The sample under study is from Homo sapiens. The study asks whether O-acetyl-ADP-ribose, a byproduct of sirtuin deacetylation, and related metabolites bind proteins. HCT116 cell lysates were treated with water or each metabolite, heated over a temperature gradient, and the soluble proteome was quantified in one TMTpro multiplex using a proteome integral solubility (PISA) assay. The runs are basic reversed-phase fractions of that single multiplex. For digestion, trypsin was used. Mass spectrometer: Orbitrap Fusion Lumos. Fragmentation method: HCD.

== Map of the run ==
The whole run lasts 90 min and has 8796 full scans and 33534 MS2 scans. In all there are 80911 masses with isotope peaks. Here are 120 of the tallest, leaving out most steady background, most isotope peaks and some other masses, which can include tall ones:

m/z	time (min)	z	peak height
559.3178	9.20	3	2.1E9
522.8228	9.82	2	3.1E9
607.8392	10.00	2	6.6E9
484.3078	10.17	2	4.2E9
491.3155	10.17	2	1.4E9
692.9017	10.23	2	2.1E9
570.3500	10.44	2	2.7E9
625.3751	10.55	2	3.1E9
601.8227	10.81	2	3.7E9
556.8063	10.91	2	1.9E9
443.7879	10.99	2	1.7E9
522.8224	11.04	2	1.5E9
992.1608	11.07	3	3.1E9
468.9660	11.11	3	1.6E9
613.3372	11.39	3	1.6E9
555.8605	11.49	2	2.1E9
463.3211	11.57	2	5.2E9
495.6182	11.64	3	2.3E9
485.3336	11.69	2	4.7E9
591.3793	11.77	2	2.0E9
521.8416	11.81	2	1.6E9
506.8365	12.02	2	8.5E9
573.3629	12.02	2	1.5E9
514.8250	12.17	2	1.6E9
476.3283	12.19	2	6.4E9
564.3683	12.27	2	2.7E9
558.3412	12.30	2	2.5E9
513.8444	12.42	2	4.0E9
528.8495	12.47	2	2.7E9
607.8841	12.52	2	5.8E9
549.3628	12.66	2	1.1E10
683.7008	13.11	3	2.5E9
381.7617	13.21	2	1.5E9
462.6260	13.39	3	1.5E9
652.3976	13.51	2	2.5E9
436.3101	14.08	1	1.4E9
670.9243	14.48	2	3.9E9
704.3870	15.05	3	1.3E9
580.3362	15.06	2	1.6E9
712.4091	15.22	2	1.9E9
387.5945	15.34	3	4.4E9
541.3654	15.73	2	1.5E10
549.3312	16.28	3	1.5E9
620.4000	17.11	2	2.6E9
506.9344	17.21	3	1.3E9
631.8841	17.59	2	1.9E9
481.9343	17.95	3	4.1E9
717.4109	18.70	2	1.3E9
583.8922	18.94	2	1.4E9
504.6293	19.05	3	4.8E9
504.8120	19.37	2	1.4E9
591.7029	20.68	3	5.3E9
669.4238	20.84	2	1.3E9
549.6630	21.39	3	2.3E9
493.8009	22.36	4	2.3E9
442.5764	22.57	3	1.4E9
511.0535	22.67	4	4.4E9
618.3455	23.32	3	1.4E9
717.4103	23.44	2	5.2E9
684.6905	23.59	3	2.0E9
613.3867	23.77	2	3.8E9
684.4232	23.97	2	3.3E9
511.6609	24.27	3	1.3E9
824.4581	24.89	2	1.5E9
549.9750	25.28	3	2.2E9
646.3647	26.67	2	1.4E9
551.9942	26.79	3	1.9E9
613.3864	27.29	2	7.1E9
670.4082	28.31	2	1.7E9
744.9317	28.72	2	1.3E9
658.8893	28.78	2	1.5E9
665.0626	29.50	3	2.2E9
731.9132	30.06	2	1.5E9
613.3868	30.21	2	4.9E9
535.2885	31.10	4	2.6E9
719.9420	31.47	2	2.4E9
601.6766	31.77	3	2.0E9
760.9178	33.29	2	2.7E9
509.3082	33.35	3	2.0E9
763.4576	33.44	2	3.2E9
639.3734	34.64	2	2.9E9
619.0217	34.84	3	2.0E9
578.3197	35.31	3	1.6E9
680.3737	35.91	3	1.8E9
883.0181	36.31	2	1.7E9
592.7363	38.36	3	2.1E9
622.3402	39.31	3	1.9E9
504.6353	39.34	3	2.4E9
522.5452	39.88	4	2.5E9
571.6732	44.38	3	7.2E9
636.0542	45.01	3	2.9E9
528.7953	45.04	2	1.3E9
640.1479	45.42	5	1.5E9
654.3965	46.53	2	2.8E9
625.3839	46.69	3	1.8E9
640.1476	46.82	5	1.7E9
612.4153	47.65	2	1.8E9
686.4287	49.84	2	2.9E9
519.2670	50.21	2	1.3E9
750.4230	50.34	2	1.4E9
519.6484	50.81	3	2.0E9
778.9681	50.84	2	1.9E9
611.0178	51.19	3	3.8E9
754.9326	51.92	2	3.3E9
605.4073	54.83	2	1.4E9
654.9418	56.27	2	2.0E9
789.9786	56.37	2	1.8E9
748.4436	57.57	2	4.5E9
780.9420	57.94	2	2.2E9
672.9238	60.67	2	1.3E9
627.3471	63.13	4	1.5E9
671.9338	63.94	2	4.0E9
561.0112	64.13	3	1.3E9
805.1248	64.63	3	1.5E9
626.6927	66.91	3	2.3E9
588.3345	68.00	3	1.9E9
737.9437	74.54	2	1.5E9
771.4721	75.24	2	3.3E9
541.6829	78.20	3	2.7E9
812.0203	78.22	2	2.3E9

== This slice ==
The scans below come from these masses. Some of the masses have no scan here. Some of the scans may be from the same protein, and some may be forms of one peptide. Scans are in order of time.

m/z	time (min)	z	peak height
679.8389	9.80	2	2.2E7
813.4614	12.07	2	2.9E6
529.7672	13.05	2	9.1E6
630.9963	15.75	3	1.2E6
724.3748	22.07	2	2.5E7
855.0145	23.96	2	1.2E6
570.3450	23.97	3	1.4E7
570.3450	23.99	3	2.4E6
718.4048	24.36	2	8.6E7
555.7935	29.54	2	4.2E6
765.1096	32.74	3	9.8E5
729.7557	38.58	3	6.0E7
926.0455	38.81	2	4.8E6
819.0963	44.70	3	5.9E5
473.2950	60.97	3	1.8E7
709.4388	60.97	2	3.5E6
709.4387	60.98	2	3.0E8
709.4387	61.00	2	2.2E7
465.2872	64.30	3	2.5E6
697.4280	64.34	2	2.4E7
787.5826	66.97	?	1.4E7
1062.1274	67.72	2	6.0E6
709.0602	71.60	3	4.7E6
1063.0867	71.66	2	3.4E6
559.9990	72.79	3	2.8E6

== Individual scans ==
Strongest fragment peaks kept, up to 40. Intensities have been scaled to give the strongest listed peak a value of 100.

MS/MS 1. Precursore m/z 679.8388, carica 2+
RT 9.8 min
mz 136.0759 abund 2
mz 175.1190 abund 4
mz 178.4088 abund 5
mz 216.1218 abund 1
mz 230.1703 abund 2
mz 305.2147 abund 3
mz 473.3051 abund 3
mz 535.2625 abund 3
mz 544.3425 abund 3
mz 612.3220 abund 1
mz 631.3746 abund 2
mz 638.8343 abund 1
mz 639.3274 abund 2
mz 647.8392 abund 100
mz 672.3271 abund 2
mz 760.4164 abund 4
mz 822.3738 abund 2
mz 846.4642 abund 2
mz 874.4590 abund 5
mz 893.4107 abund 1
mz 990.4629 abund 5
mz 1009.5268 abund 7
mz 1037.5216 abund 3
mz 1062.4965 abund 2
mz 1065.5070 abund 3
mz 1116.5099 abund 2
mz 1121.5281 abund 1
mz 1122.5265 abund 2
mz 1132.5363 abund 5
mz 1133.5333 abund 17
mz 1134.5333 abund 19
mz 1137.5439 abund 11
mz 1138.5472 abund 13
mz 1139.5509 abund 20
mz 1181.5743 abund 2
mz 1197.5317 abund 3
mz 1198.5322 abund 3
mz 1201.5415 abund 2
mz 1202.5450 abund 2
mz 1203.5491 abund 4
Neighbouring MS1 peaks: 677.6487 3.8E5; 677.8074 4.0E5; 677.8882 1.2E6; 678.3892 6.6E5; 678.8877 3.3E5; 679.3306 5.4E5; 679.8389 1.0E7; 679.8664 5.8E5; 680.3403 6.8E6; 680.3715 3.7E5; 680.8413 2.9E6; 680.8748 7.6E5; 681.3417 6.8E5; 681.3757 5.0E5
Assigned peaks: immonium Y at 136.0759, y1 at 175.1190, intact tag at 305.2147, b2 at 473.3051, y4-CH4SO at 535.2625, b3 at 544.3425, b4 at 631.3746, p-CH4SO^2 at 647.8392, b5 at 760.4164, y7-CH4SO at 822.3738, a6 at 846.4642, b6 at 874.4590, y8-CH4SO at 893.4107, a7 at 1009.5268, b7 at 1037.5216
Best hit: [TMTpro]-PAASENYM[Oxidation]R (very likely)

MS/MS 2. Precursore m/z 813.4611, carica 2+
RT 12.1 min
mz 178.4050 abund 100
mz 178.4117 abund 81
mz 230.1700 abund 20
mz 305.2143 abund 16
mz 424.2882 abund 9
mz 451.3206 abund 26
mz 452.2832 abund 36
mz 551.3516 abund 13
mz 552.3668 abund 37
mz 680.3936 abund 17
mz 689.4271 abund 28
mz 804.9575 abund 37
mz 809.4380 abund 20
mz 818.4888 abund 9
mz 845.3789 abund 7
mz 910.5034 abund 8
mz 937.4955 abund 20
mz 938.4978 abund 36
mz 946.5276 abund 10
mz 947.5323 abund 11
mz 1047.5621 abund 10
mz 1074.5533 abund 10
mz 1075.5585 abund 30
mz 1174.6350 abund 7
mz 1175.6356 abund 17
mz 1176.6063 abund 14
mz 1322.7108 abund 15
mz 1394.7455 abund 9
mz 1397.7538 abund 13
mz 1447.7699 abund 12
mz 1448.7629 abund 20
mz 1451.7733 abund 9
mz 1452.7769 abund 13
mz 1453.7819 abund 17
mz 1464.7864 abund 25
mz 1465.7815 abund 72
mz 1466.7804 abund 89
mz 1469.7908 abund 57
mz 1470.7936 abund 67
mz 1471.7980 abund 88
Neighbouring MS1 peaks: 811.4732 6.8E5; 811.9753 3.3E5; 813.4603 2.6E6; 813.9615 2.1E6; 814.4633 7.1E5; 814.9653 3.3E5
Assigned peaks: intact tag at 305.2143, a1 at 424.2882, y1 at 451.3206, b1 at 452.2832, b2 at 551.3516, y2 at 552.3668, b3 at 680.3936, y3 at 689.4271, b4 at 809.4380, b5 at 937.4955, y5 at 946.5276, y5 isotope at 947.5323, b6 at 1074.5533, y7 at 1174.6350
Best hit: [TMTpro]-FVEEQHTK[TMTpro] (near certain)

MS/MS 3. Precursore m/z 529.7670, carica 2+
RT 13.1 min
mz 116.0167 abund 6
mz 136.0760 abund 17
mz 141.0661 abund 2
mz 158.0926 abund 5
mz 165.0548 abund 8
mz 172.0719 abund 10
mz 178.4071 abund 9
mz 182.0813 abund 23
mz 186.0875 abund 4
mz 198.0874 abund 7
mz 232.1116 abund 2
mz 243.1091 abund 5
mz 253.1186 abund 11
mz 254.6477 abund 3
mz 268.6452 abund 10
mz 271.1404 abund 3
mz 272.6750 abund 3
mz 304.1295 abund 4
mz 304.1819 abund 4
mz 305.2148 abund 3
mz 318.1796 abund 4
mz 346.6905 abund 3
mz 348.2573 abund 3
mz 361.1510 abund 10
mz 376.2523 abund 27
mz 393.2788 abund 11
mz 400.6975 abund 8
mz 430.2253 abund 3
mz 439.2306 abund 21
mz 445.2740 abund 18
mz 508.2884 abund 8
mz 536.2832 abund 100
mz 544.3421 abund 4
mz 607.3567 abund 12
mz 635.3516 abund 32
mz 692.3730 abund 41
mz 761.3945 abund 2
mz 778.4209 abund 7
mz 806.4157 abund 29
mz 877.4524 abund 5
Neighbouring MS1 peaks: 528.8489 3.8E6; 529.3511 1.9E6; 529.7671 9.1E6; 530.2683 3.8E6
Assigned peaks: immonium Y at 136.0760, internal NA-CO at 158.0926, internal GN at 172.0719, y1 at 182.0813, internal NA at 186.0875, internal GNA at 243.1091, y2 at 253.1186, internal VGN at 271.1404, intact tag at 305.2148, a1 at 348.2573, b1 at 376.2523, a2 at 508.2884, b2 at 536.2832, a3 at 607.3567, b3 at 635.3516, b4 at 692.3730, a5 at 778.4209, b5 at 806.4157, b6 at 877.4524
Best hit: [TMTpro]-AC[Carbamidomethyl]VGNAY (near certain)

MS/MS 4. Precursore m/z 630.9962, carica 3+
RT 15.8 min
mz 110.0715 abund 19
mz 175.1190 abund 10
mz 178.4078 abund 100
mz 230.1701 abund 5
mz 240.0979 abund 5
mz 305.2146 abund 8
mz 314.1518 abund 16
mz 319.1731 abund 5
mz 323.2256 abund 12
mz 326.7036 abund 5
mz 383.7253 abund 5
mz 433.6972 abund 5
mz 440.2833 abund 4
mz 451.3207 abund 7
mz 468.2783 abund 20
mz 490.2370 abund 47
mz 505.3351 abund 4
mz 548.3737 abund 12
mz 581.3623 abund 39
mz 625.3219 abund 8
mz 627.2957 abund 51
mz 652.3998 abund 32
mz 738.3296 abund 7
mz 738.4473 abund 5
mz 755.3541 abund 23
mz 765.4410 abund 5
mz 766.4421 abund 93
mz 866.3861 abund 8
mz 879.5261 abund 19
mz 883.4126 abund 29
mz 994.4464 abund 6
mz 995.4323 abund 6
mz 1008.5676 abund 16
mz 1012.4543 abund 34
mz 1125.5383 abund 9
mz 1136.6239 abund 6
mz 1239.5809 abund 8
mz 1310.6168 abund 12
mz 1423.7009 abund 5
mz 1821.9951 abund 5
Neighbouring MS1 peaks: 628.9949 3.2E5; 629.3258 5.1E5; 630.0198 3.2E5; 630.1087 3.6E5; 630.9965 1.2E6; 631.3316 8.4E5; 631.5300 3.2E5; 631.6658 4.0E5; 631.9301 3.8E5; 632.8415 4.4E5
Assigned peaks: immonium H at 110.0715, y1 at 175.1190, intact tag at 305.2146, y6^2 at 314.1518, y3 at 319.1731, y8-NH3^2 at 433.6972, a1 at 440.2833, b1 at 468.2783, y5 at 490.2370, b2 at 581.3623, p-NH3^3 at 625.3219, y6 at 627.2957, b3 at 652.3998, y7-NH3 at 738.3296, a4 at 738.4473, y7 at 755.3541, b4 at 766.4421, y8-NH3 at 866.3861, b5 at 879.5261, y8 at 883.4126, y9-H2O at 994.4464, y9-NH3 at 995.4323, b6 at 1008.5676, y9 at 1012.4543, y10 at 1125.5383, b7 at 1136.6239, y11 at 1239.5809, y12 at 1310.6168, y13 at 1423.7009
Best hit: [TMTpro]-YLANIEQQHGNSGR (near certain)

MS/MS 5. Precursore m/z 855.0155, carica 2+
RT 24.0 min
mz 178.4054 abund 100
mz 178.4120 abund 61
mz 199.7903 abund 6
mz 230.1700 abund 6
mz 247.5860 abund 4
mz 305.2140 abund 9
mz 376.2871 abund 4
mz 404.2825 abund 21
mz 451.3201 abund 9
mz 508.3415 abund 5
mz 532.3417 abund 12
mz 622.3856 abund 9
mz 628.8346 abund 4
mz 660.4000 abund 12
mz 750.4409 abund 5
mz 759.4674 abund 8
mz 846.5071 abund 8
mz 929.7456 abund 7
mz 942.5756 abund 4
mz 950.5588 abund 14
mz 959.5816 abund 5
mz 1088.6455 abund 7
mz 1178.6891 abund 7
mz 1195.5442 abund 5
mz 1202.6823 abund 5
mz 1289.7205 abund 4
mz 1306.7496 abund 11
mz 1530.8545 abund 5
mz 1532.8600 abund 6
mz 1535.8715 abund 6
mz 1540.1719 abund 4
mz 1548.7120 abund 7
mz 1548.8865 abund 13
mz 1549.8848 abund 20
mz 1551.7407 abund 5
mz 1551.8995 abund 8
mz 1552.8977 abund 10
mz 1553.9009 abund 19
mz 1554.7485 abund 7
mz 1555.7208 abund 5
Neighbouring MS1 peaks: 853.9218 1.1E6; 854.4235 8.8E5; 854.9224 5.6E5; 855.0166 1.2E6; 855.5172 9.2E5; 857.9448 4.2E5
Assigned peaks: intact tag at 305.2140, a1 at 376.2871, b1 at 404.2825, y1 at 451.3201, y2 at 508.3415, b2 at 532.3417, y3 at 622.3856, b4 at 660.4000, y4 at 750.4409, b5 at 759.4674, b6 at 846.5071, y6 at 950.5588, b7 at 959.5816
Best hit: [TMTpro]-VQGAVSLQNGK[TMTpro] (near certain)

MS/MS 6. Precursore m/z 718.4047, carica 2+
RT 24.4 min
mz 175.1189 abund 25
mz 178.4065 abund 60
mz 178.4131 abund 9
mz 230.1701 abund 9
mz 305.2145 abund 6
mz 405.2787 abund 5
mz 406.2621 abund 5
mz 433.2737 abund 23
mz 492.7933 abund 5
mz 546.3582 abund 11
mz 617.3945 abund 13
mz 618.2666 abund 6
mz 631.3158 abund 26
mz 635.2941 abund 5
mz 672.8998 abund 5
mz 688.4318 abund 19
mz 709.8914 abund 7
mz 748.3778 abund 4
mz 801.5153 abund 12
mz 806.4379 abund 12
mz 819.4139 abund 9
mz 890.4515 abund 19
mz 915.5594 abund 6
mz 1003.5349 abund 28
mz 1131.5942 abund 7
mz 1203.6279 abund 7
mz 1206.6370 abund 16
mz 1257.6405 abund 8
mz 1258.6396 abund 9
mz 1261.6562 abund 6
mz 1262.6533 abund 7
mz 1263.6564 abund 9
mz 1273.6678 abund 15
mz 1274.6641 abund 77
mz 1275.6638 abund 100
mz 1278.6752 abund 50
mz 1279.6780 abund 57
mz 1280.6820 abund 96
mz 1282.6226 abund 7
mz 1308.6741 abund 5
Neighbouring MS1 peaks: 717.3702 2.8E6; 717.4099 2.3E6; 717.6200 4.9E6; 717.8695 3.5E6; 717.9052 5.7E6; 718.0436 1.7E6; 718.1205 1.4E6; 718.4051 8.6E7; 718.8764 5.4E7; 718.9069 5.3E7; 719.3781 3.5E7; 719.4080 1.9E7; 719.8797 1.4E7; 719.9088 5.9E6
Assigned peaks: y1 at 175.1189, intact tag at 305.2145, a1 at 405.2787, b1 at 433.2737, b2 at 546.3582, b3 at 617.3945, y5-NH3 at 618.2666, y5 at 635.2941, b4 at 688.4318, p-NH3^2 at 709.8914, y6 at 748.3778, b5 at 801.5153, y7 at 819.4139, y8 at 890.4515, b6 at 915.5594, y9 at 1003.5349
Best hit: [TMTpro]-QLAALNC[Carbamidomethyl]SVR (near certain)

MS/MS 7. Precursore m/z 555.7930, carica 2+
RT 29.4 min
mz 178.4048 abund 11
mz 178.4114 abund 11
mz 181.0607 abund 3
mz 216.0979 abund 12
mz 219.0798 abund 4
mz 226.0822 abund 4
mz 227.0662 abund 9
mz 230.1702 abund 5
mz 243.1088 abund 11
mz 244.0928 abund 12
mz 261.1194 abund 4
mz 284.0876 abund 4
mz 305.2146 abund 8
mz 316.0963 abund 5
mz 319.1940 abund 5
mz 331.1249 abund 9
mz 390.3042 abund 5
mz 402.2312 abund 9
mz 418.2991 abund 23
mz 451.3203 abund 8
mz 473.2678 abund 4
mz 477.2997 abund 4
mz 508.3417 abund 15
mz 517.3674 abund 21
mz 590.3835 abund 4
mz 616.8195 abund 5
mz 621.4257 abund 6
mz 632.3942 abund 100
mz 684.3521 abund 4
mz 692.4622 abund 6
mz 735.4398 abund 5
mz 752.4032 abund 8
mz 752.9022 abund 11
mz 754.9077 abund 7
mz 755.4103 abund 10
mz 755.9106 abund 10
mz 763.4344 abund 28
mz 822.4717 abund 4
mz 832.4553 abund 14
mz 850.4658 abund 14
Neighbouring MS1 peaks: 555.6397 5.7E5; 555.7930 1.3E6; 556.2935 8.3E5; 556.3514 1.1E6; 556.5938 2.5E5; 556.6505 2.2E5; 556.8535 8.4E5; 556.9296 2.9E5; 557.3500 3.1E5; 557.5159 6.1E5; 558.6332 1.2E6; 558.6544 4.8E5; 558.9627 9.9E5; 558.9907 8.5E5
Assigned peaks: internal SQ at 216.0979, internal MS at 219.0798, y2-H2O at 243.1088, y2-NH3 at 244.0928, y2 at 261.1194, intact tag at 305.2146, y3-NH3 at 331.1249, a1 at 390.3042, b1 at 418.2991, b3 at 632.3942, a4 at 735.4398, b4 at 763.4344, a5 at 822.4717, b5-H2O at 832.4553, b5 at 850.4658
Best hit: [TMTpro]-LDVMSQN (very likely)

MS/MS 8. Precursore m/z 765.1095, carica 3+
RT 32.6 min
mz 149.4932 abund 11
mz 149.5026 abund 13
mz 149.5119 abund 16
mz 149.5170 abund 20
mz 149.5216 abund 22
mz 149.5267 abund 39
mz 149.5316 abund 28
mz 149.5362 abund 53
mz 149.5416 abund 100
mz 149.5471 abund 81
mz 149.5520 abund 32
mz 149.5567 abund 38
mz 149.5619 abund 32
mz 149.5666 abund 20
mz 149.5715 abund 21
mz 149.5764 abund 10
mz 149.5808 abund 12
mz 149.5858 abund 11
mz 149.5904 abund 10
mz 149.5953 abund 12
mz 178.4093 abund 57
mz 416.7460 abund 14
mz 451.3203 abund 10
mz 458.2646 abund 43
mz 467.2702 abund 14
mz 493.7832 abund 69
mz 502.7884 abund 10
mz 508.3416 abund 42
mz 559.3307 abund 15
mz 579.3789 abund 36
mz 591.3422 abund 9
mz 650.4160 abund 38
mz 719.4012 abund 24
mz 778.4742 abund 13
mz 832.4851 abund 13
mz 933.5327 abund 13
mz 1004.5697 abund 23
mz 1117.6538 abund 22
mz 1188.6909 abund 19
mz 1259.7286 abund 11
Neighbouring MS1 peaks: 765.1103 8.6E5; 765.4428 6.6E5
Assigned peaks: y1 at 451.3203, y2 at 508.3416, y3 at 579.3789, b3 at 591.3422, y4 at 650.4160, b4 at 719.4012, y5 at 778.4742, b5 at 832.4851, b6 at 933.5327, b7 at 1004.5697, b8 at 1117.6538, b9 at 1188.6909, b10 at 1259.7286
Best hit: [TMTpro]-QSAQLTALAAQQQAAGK[TMTpro] (near certain)

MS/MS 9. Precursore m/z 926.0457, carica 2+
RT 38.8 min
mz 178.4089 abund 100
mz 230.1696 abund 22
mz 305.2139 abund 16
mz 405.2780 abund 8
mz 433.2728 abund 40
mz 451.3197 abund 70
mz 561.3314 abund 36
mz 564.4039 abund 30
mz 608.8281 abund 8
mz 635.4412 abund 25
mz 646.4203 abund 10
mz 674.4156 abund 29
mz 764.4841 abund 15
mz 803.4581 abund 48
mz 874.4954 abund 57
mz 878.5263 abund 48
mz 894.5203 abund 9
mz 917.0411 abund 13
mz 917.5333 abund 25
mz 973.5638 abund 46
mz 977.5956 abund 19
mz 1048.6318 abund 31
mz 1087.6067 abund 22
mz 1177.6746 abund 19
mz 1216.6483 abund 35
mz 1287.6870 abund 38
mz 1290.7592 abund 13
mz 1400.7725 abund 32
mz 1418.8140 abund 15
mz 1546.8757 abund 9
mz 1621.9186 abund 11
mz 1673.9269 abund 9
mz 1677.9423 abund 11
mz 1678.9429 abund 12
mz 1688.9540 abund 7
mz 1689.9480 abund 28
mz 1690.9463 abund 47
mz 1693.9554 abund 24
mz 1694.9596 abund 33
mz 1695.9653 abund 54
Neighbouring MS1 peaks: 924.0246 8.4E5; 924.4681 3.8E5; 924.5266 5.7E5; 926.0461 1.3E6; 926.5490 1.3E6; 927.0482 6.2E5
Assigned peaks: intact tag at 305.2139, a1 at 405.2780, b1 at 433.2728, y1 at 451.3197, b2 at 561.3314, y2 at 564.4039, y3 at 635.4412, a3 at 646.4203, b3 at 674.4156, y4 at 764.4841, b4 at 803.4581, b5 at 874.4954, y5 at 878.5263, p-H2O^2 at 917.0411, p-NH3^2 at 917.5333, b6 at 973.5638, y6 at 977.5956, y7 at 1048.6318, b7 at 1087.6067, y8 at 1177.6746, b8 at 1216.6483, b9 at 1287.6870, y9 at 1290.7592, b10 at 1400.7725, y10 at 1418.8140
Best hit: [TMTpro]-QQLEAVNEAIK[TMTpro] (near certain)

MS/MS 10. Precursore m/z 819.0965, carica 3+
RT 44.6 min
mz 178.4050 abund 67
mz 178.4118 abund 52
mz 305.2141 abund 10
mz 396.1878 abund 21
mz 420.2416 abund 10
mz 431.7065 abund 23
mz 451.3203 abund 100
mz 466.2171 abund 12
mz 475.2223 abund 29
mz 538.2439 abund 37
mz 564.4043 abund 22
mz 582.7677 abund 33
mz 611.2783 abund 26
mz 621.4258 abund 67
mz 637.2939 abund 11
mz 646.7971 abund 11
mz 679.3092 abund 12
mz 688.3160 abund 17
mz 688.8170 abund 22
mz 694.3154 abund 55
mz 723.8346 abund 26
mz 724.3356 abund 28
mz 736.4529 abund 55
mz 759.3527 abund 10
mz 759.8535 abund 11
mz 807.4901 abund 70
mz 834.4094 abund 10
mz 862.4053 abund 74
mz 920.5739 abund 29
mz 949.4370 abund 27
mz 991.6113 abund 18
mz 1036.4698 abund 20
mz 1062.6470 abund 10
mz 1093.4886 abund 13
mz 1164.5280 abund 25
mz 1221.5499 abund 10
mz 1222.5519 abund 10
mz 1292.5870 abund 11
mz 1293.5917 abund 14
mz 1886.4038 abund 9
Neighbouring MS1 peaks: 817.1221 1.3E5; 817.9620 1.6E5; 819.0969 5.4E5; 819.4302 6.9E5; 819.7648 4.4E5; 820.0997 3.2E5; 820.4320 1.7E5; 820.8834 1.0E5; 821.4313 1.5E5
Assigned peaks: intact tag at 305.2141, b1 at 420.2416, y1 at 451.3203, y2 at 564.4043, y3 at 621.4258, b3 at 637.2939, b4 at 694.3154, y4 at 736.4529, y5 at 807.4901, a6 at 834.4094, b6 at 862.4053, y6 at 920.5739, b7 at 949.4370, y7 at 991.6113, b8 at 1036.4698, y8 at 1062.6470, b9 at 1093.4886, b10 at 1164.5280, b11 at 1221.5499, b11 isotope at 1222.5519, b12 at 1292.5870, b12 isotope at 1293.5917
Best hit: [TMTpro]-DC[Carbamidomethyl]GGPASSGAGATAALADGLK[TMTpro] (near certain)

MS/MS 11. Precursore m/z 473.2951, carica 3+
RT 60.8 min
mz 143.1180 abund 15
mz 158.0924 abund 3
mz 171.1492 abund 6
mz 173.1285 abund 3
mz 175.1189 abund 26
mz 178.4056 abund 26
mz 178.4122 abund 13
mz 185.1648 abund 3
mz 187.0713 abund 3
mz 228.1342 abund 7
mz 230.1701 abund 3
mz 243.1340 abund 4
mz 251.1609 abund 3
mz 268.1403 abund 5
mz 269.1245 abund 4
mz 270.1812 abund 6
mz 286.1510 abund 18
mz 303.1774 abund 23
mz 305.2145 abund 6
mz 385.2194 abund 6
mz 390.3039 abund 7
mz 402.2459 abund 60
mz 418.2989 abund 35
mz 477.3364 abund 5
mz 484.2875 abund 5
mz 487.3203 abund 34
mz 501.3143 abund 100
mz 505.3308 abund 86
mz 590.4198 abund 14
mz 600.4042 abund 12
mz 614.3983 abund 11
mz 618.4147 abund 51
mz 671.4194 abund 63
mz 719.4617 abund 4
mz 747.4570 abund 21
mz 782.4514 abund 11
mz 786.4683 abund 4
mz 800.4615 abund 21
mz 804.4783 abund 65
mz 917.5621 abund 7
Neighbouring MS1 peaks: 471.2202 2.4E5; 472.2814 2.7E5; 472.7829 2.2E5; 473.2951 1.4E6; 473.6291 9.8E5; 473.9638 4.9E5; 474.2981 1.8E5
Assigned peaks: y1-NH3 at 158.0924, y1 at 175.1189, internal EG at 187.0713, internal VQ at 228.1342, internal LE at 243.1340, y4^2 at 251.1609, internal GIV at 270.1812, y2-NH3 at 286.1510, y2 at 303.1774, intact tag at 305.2145, y3-NH3 at 385.2194, a1 at 390.3039, y3 at 402.2459, b1 at 418.2989, a2 at 477.3364, y4-NH3 at 484.2875, b2-H2O at 487.3203, y4 at 501.3143, b2 at 505.3308, a3 at 590.4198, b3-H2O at 600.4042, y5 at 614.3983, b3 at 618.4147, y6 at 671.4194, a4 at 719.4617, b4 at 747.4570, y7-H2O at 782.4514, b5-H2O at 786.4683, y7 at 800.4615, b5 at 804.4783, b6 at 917.5621
Best hit: [TMTpro]-LSLEGIVVQR (near certain)

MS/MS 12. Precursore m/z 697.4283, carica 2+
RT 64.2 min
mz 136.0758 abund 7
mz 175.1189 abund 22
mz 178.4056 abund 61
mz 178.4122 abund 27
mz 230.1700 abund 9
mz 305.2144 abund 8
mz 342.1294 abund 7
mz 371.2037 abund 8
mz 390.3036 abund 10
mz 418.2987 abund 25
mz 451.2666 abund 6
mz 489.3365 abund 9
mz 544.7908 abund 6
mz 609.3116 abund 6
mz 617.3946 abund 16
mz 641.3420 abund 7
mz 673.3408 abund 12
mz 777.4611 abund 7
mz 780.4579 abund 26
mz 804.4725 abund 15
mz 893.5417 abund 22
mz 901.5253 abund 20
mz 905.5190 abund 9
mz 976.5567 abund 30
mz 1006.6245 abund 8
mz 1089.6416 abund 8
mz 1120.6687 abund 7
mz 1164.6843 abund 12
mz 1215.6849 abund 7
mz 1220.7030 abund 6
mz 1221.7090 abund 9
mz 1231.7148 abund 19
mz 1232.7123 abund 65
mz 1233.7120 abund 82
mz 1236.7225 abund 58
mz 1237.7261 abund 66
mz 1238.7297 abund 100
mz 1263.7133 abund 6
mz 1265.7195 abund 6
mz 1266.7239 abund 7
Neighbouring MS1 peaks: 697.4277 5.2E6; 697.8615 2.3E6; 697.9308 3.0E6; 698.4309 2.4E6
Assigned peaks: immonium Y at 136.0758, y1 at 175.1189, intact tag at 305.2144, y3-NH3 at 371.2037, a1 at 390.3036, b1 at 418.2987, b2 at 489.3365, b3 at 617.3946, y6 at 777.4611, b4 at 780.4579, b5 at 893.5417, y7 at 905.5190, y8 at 976.5567, b6 at 1006.6245, b7 at 1120.6687
Best hit: [TMTpro]-LAQYLINVR (near certain)

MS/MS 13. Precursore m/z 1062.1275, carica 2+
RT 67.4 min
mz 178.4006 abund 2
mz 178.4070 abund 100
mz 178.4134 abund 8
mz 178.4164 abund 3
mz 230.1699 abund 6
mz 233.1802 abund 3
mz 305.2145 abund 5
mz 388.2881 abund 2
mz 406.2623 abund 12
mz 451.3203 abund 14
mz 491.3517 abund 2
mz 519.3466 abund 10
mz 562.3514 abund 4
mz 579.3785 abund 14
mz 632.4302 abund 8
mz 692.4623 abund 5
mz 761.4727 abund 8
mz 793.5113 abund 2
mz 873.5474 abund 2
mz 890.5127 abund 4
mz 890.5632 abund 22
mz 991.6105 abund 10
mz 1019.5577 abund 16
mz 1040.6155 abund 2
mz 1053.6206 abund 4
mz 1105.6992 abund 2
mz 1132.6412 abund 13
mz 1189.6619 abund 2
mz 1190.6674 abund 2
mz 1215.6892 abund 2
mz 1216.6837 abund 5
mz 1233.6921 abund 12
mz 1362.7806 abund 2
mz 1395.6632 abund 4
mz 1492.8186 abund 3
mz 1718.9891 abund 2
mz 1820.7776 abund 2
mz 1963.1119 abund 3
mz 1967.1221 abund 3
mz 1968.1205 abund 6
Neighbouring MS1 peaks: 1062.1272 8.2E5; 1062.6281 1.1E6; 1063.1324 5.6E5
Assigned peaks: intact tag at 305.2145, b1 at 406.2623, y1 at 451.3203, a2 at 491.3517, b2 at 519.3466, y2-NH3 at 562.3514, y2 at 579.3785, b3 at 632.4302, y3 at 692.4623, b4 at 761.4727, y4 at 793.5113, b5 at 890.5127, y5 at 890.5632, y6 at 991.6105, b6 at 1019.5577, p-NH3^2 at 1053.6206, b7 at 1132.6412, b8-H2O at 1215.6892, b8 at 1233.6921, y9 at 1362.7806
Best hit: [TMTpro]-TILEEEITPTIQK[TMTpro] (near certain)

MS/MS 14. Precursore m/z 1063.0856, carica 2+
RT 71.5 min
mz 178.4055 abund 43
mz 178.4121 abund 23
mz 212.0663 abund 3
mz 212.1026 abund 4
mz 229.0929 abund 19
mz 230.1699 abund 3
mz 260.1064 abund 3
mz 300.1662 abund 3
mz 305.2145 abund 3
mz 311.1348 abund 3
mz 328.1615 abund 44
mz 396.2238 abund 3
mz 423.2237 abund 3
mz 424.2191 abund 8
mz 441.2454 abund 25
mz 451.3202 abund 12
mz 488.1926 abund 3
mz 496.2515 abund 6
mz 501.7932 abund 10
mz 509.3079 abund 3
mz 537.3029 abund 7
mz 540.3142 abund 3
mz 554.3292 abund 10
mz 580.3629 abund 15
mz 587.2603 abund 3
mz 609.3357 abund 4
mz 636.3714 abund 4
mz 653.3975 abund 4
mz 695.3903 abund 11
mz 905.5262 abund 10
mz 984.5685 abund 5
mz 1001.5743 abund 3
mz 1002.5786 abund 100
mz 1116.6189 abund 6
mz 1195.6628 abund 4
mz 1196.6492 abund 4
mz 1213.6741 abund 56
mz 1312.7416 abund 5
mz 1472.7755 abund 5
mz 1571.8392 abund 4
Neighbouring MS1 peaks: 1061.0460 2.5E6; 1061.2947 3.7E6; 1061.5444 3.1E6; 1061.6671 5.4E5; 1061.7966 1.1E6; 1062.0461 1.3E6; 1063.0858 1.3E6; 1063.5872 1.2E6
Assigned peaks: b2-NH3 at 212.0663, internal PN at 212.1026, b2 at 229.0929, internal VC[Carbamidomethyl] at 260.1064, a3 at 300.1662, intact tag at 305.2145, b3-NH3 at 311.1348, b3 at 328.1615, internal PPID at 423.2237, b4-NH3 at 424.2191, b4 at 441.2454, y1 at 451.3202, b5-NH3 at 537.3029, b5 at 554.3292, y2 at 580.3629, b6-NH3 at 636.3714, b6 at 653.3975, y3 at 695.3903, y5 at 905.5262, y6-H2O at 984.5685, y6 at 1002.5786, y7 at 1116.6189, y8-H2O at 1195.6628, y8-NH3 at 1196.6492, y8 at 1213.6741, y9 at 1312.7416, y10 at 1472.7755, y11 at 1571.8392
Best hit: NNVLIVC[Carbamidomethyl]VPNPPIDEK[TMTpro] (near certain)

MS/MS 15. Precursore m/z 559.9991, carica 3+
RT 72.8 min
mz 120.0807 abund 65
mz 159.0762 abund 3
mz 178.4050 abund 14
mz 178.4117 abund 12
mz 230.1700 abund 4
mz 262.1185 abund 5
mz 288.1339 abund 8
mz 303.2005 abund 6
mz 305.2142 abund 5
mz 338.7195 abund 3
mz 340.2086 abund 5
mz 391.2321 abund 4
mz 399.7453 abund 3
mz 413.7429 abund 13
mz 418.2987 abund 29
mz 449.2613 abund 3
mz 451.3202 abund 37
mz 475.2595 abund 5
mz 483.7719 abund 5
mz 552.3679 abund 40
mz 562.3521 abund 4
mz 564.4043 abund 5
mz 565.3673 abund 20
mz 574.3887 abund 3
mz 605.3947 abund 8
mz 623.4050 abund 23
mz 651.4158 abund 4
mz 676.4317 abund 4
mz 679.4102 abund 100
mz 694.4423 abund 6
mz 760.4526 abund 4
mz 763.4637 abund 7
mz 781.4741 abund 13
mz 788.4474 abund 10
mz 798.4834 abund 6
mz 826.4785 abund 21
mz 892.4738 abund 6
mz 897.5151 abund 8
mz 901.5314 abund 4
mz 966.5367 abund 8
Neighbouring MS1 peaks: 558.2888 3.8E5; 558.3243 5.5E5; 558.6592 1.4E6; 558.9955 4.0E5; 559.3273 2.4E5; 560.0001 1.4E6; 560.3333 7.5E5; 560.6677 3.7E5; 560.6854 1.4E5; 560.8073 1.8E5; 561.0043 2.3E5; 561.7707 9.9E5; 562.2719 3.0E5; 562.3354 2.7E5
Assigned peaks: immonium F at 120.0807, internal AS at 159.0762, internal FN at 262.1185, y3-H2O^2 at 303.2005, intact tag at 305.2142, y4-H2O^2 at 338.7195, b1 at 418.2987, y1 at 451.3202, y2 at 552.3679, b2 at 565.3673, y3-H2O at 605.3947, y3 at 623.4050, a3 at 651.4158, y4-H2O at 676.4317, b3 at 679.4102, y4 at 694.4423, y5-H2O at 763.4637, y5 at 781.4741, a4 at 798.4834, b4 at 826.4785, b5 at 897.5151, b6-H2O at 966.5367
Best hit: [TMTpro]-LFNFASAATK[TMTpro] (near certain)

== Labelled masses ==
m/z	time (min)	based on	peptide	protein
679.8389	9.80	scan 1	[TMTpro]-PAASENYM[Oxidation]R	GTF2F2
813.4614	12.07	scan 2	[TMTpro]-FVEEQHTK[TMTpro]	SYAP1
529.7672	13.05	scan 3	[TMTpro]-AC[Carbamidomethyl]VGNAY	NUP50
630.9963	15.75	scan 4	[TMTpro]-YLANIEQQHGNSGR	NUP50
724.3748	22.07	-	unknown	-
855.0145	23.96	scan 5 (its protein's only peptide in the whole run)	[TMTpro]-VQGAVSLQNGK[TMTpro]	MKNK1 (rests on one peptide)
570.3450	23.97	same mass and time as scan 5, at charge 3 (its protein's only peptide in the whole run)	[TMTpro]-VQGAVSLQNGK[TMTpro]	MKNK1 (rests on one peptide)
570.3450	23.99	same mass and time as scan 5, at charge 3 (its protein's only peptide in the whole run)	[TMTpro]-VQGAVSLQNGK[TMTpro]	MKNK1 (rests on one peptide)
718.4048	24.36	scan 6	[TMTpro]-QLAALNC[Carbamidomethyl]SVR	NUP50
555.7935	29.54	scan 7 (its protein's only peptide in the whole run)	[TMTpro]-LDVMSQN	WDR46 (rests on one peptide)
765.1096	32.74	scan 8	[TMTpro]-QSAQLTALAAQQQAAGK[TMTpro]	SYAP1
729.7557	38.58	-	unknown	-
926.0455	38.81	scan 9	[TMTpro]-QQLEAVNEAIK[TMTpro]	SMC2
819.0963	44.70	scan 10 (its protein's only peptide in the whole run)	[TMTpro]-DC[Carbamidomethyl]GGPASSGAGATAALADGLK[TMTpro]	ZNF608 (rests on one peptide)
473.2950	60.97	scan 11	[TMTpro]-LSLEGIVVQR	GTF2F2
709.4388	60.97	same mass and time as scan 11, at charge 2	[TMTpro]-LSLEGIVVQR	GTF2F2
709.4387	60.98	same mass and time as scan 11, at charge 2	[TMTpro]-LSLEGIVVQR	GTF2F2
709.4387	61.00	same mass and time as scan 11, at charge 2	[TMTpro]-LSLEGIVVQR	GTF2F2
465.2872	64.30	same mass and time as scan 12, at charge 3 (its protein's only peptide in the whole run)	[TMTpro]-LAQYLINVR	PCBP2 (rests on one peptide)
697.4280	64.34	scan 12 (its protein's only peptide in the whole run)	[TMTpro]-LAQYLINVR	PCBP2 (rests on one peptide)
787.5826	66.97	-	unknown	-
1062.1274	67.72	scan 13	[TMTpro]-TILEEEITPTIQK[TMTpro]	SMC2
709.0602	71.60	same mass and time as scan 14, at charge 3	NNVLIVC[Carbamidomethyl]VPNPPIDEK[TMTpro]	NUP50
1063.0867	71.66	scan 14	NNVLIVC[Carbamidomethyl]VPNPPIDEK[TMTpro]	NUP50
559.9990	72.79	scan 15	[TMTpro]-LFNFASAATK[TMTpro]	SYAP1

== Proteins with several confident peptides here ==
- Scans 1 and 11: 2 peptides of General transcription factor IIF subunit 2 (GTF2F2, P13984). These scans cover residues 104-113 and 118-126 of its 249 residues.
- Scans 2, 8 and 15: 3 peptides of Synapse-associated protein 1 (SYAP1, Q96A49). These scans cover residues 61-70, 111-118 and 211-227 of its 352 residues.
- Scans 3, 4, 6 and 14: 4 peptides of Nuclear pore complex protein Nup50 (NUP50, Q9UKX7). These scans cover residues 150-156, 159-168, 193-206 and 422-437 of its 468 residues.
- Scans 9 and 13: 2 peptides of Structural maintenance of chromosomes protein 2 (SMC2, O95347). These scans cover residues 197-209 and 838-848 of its 1197 residues.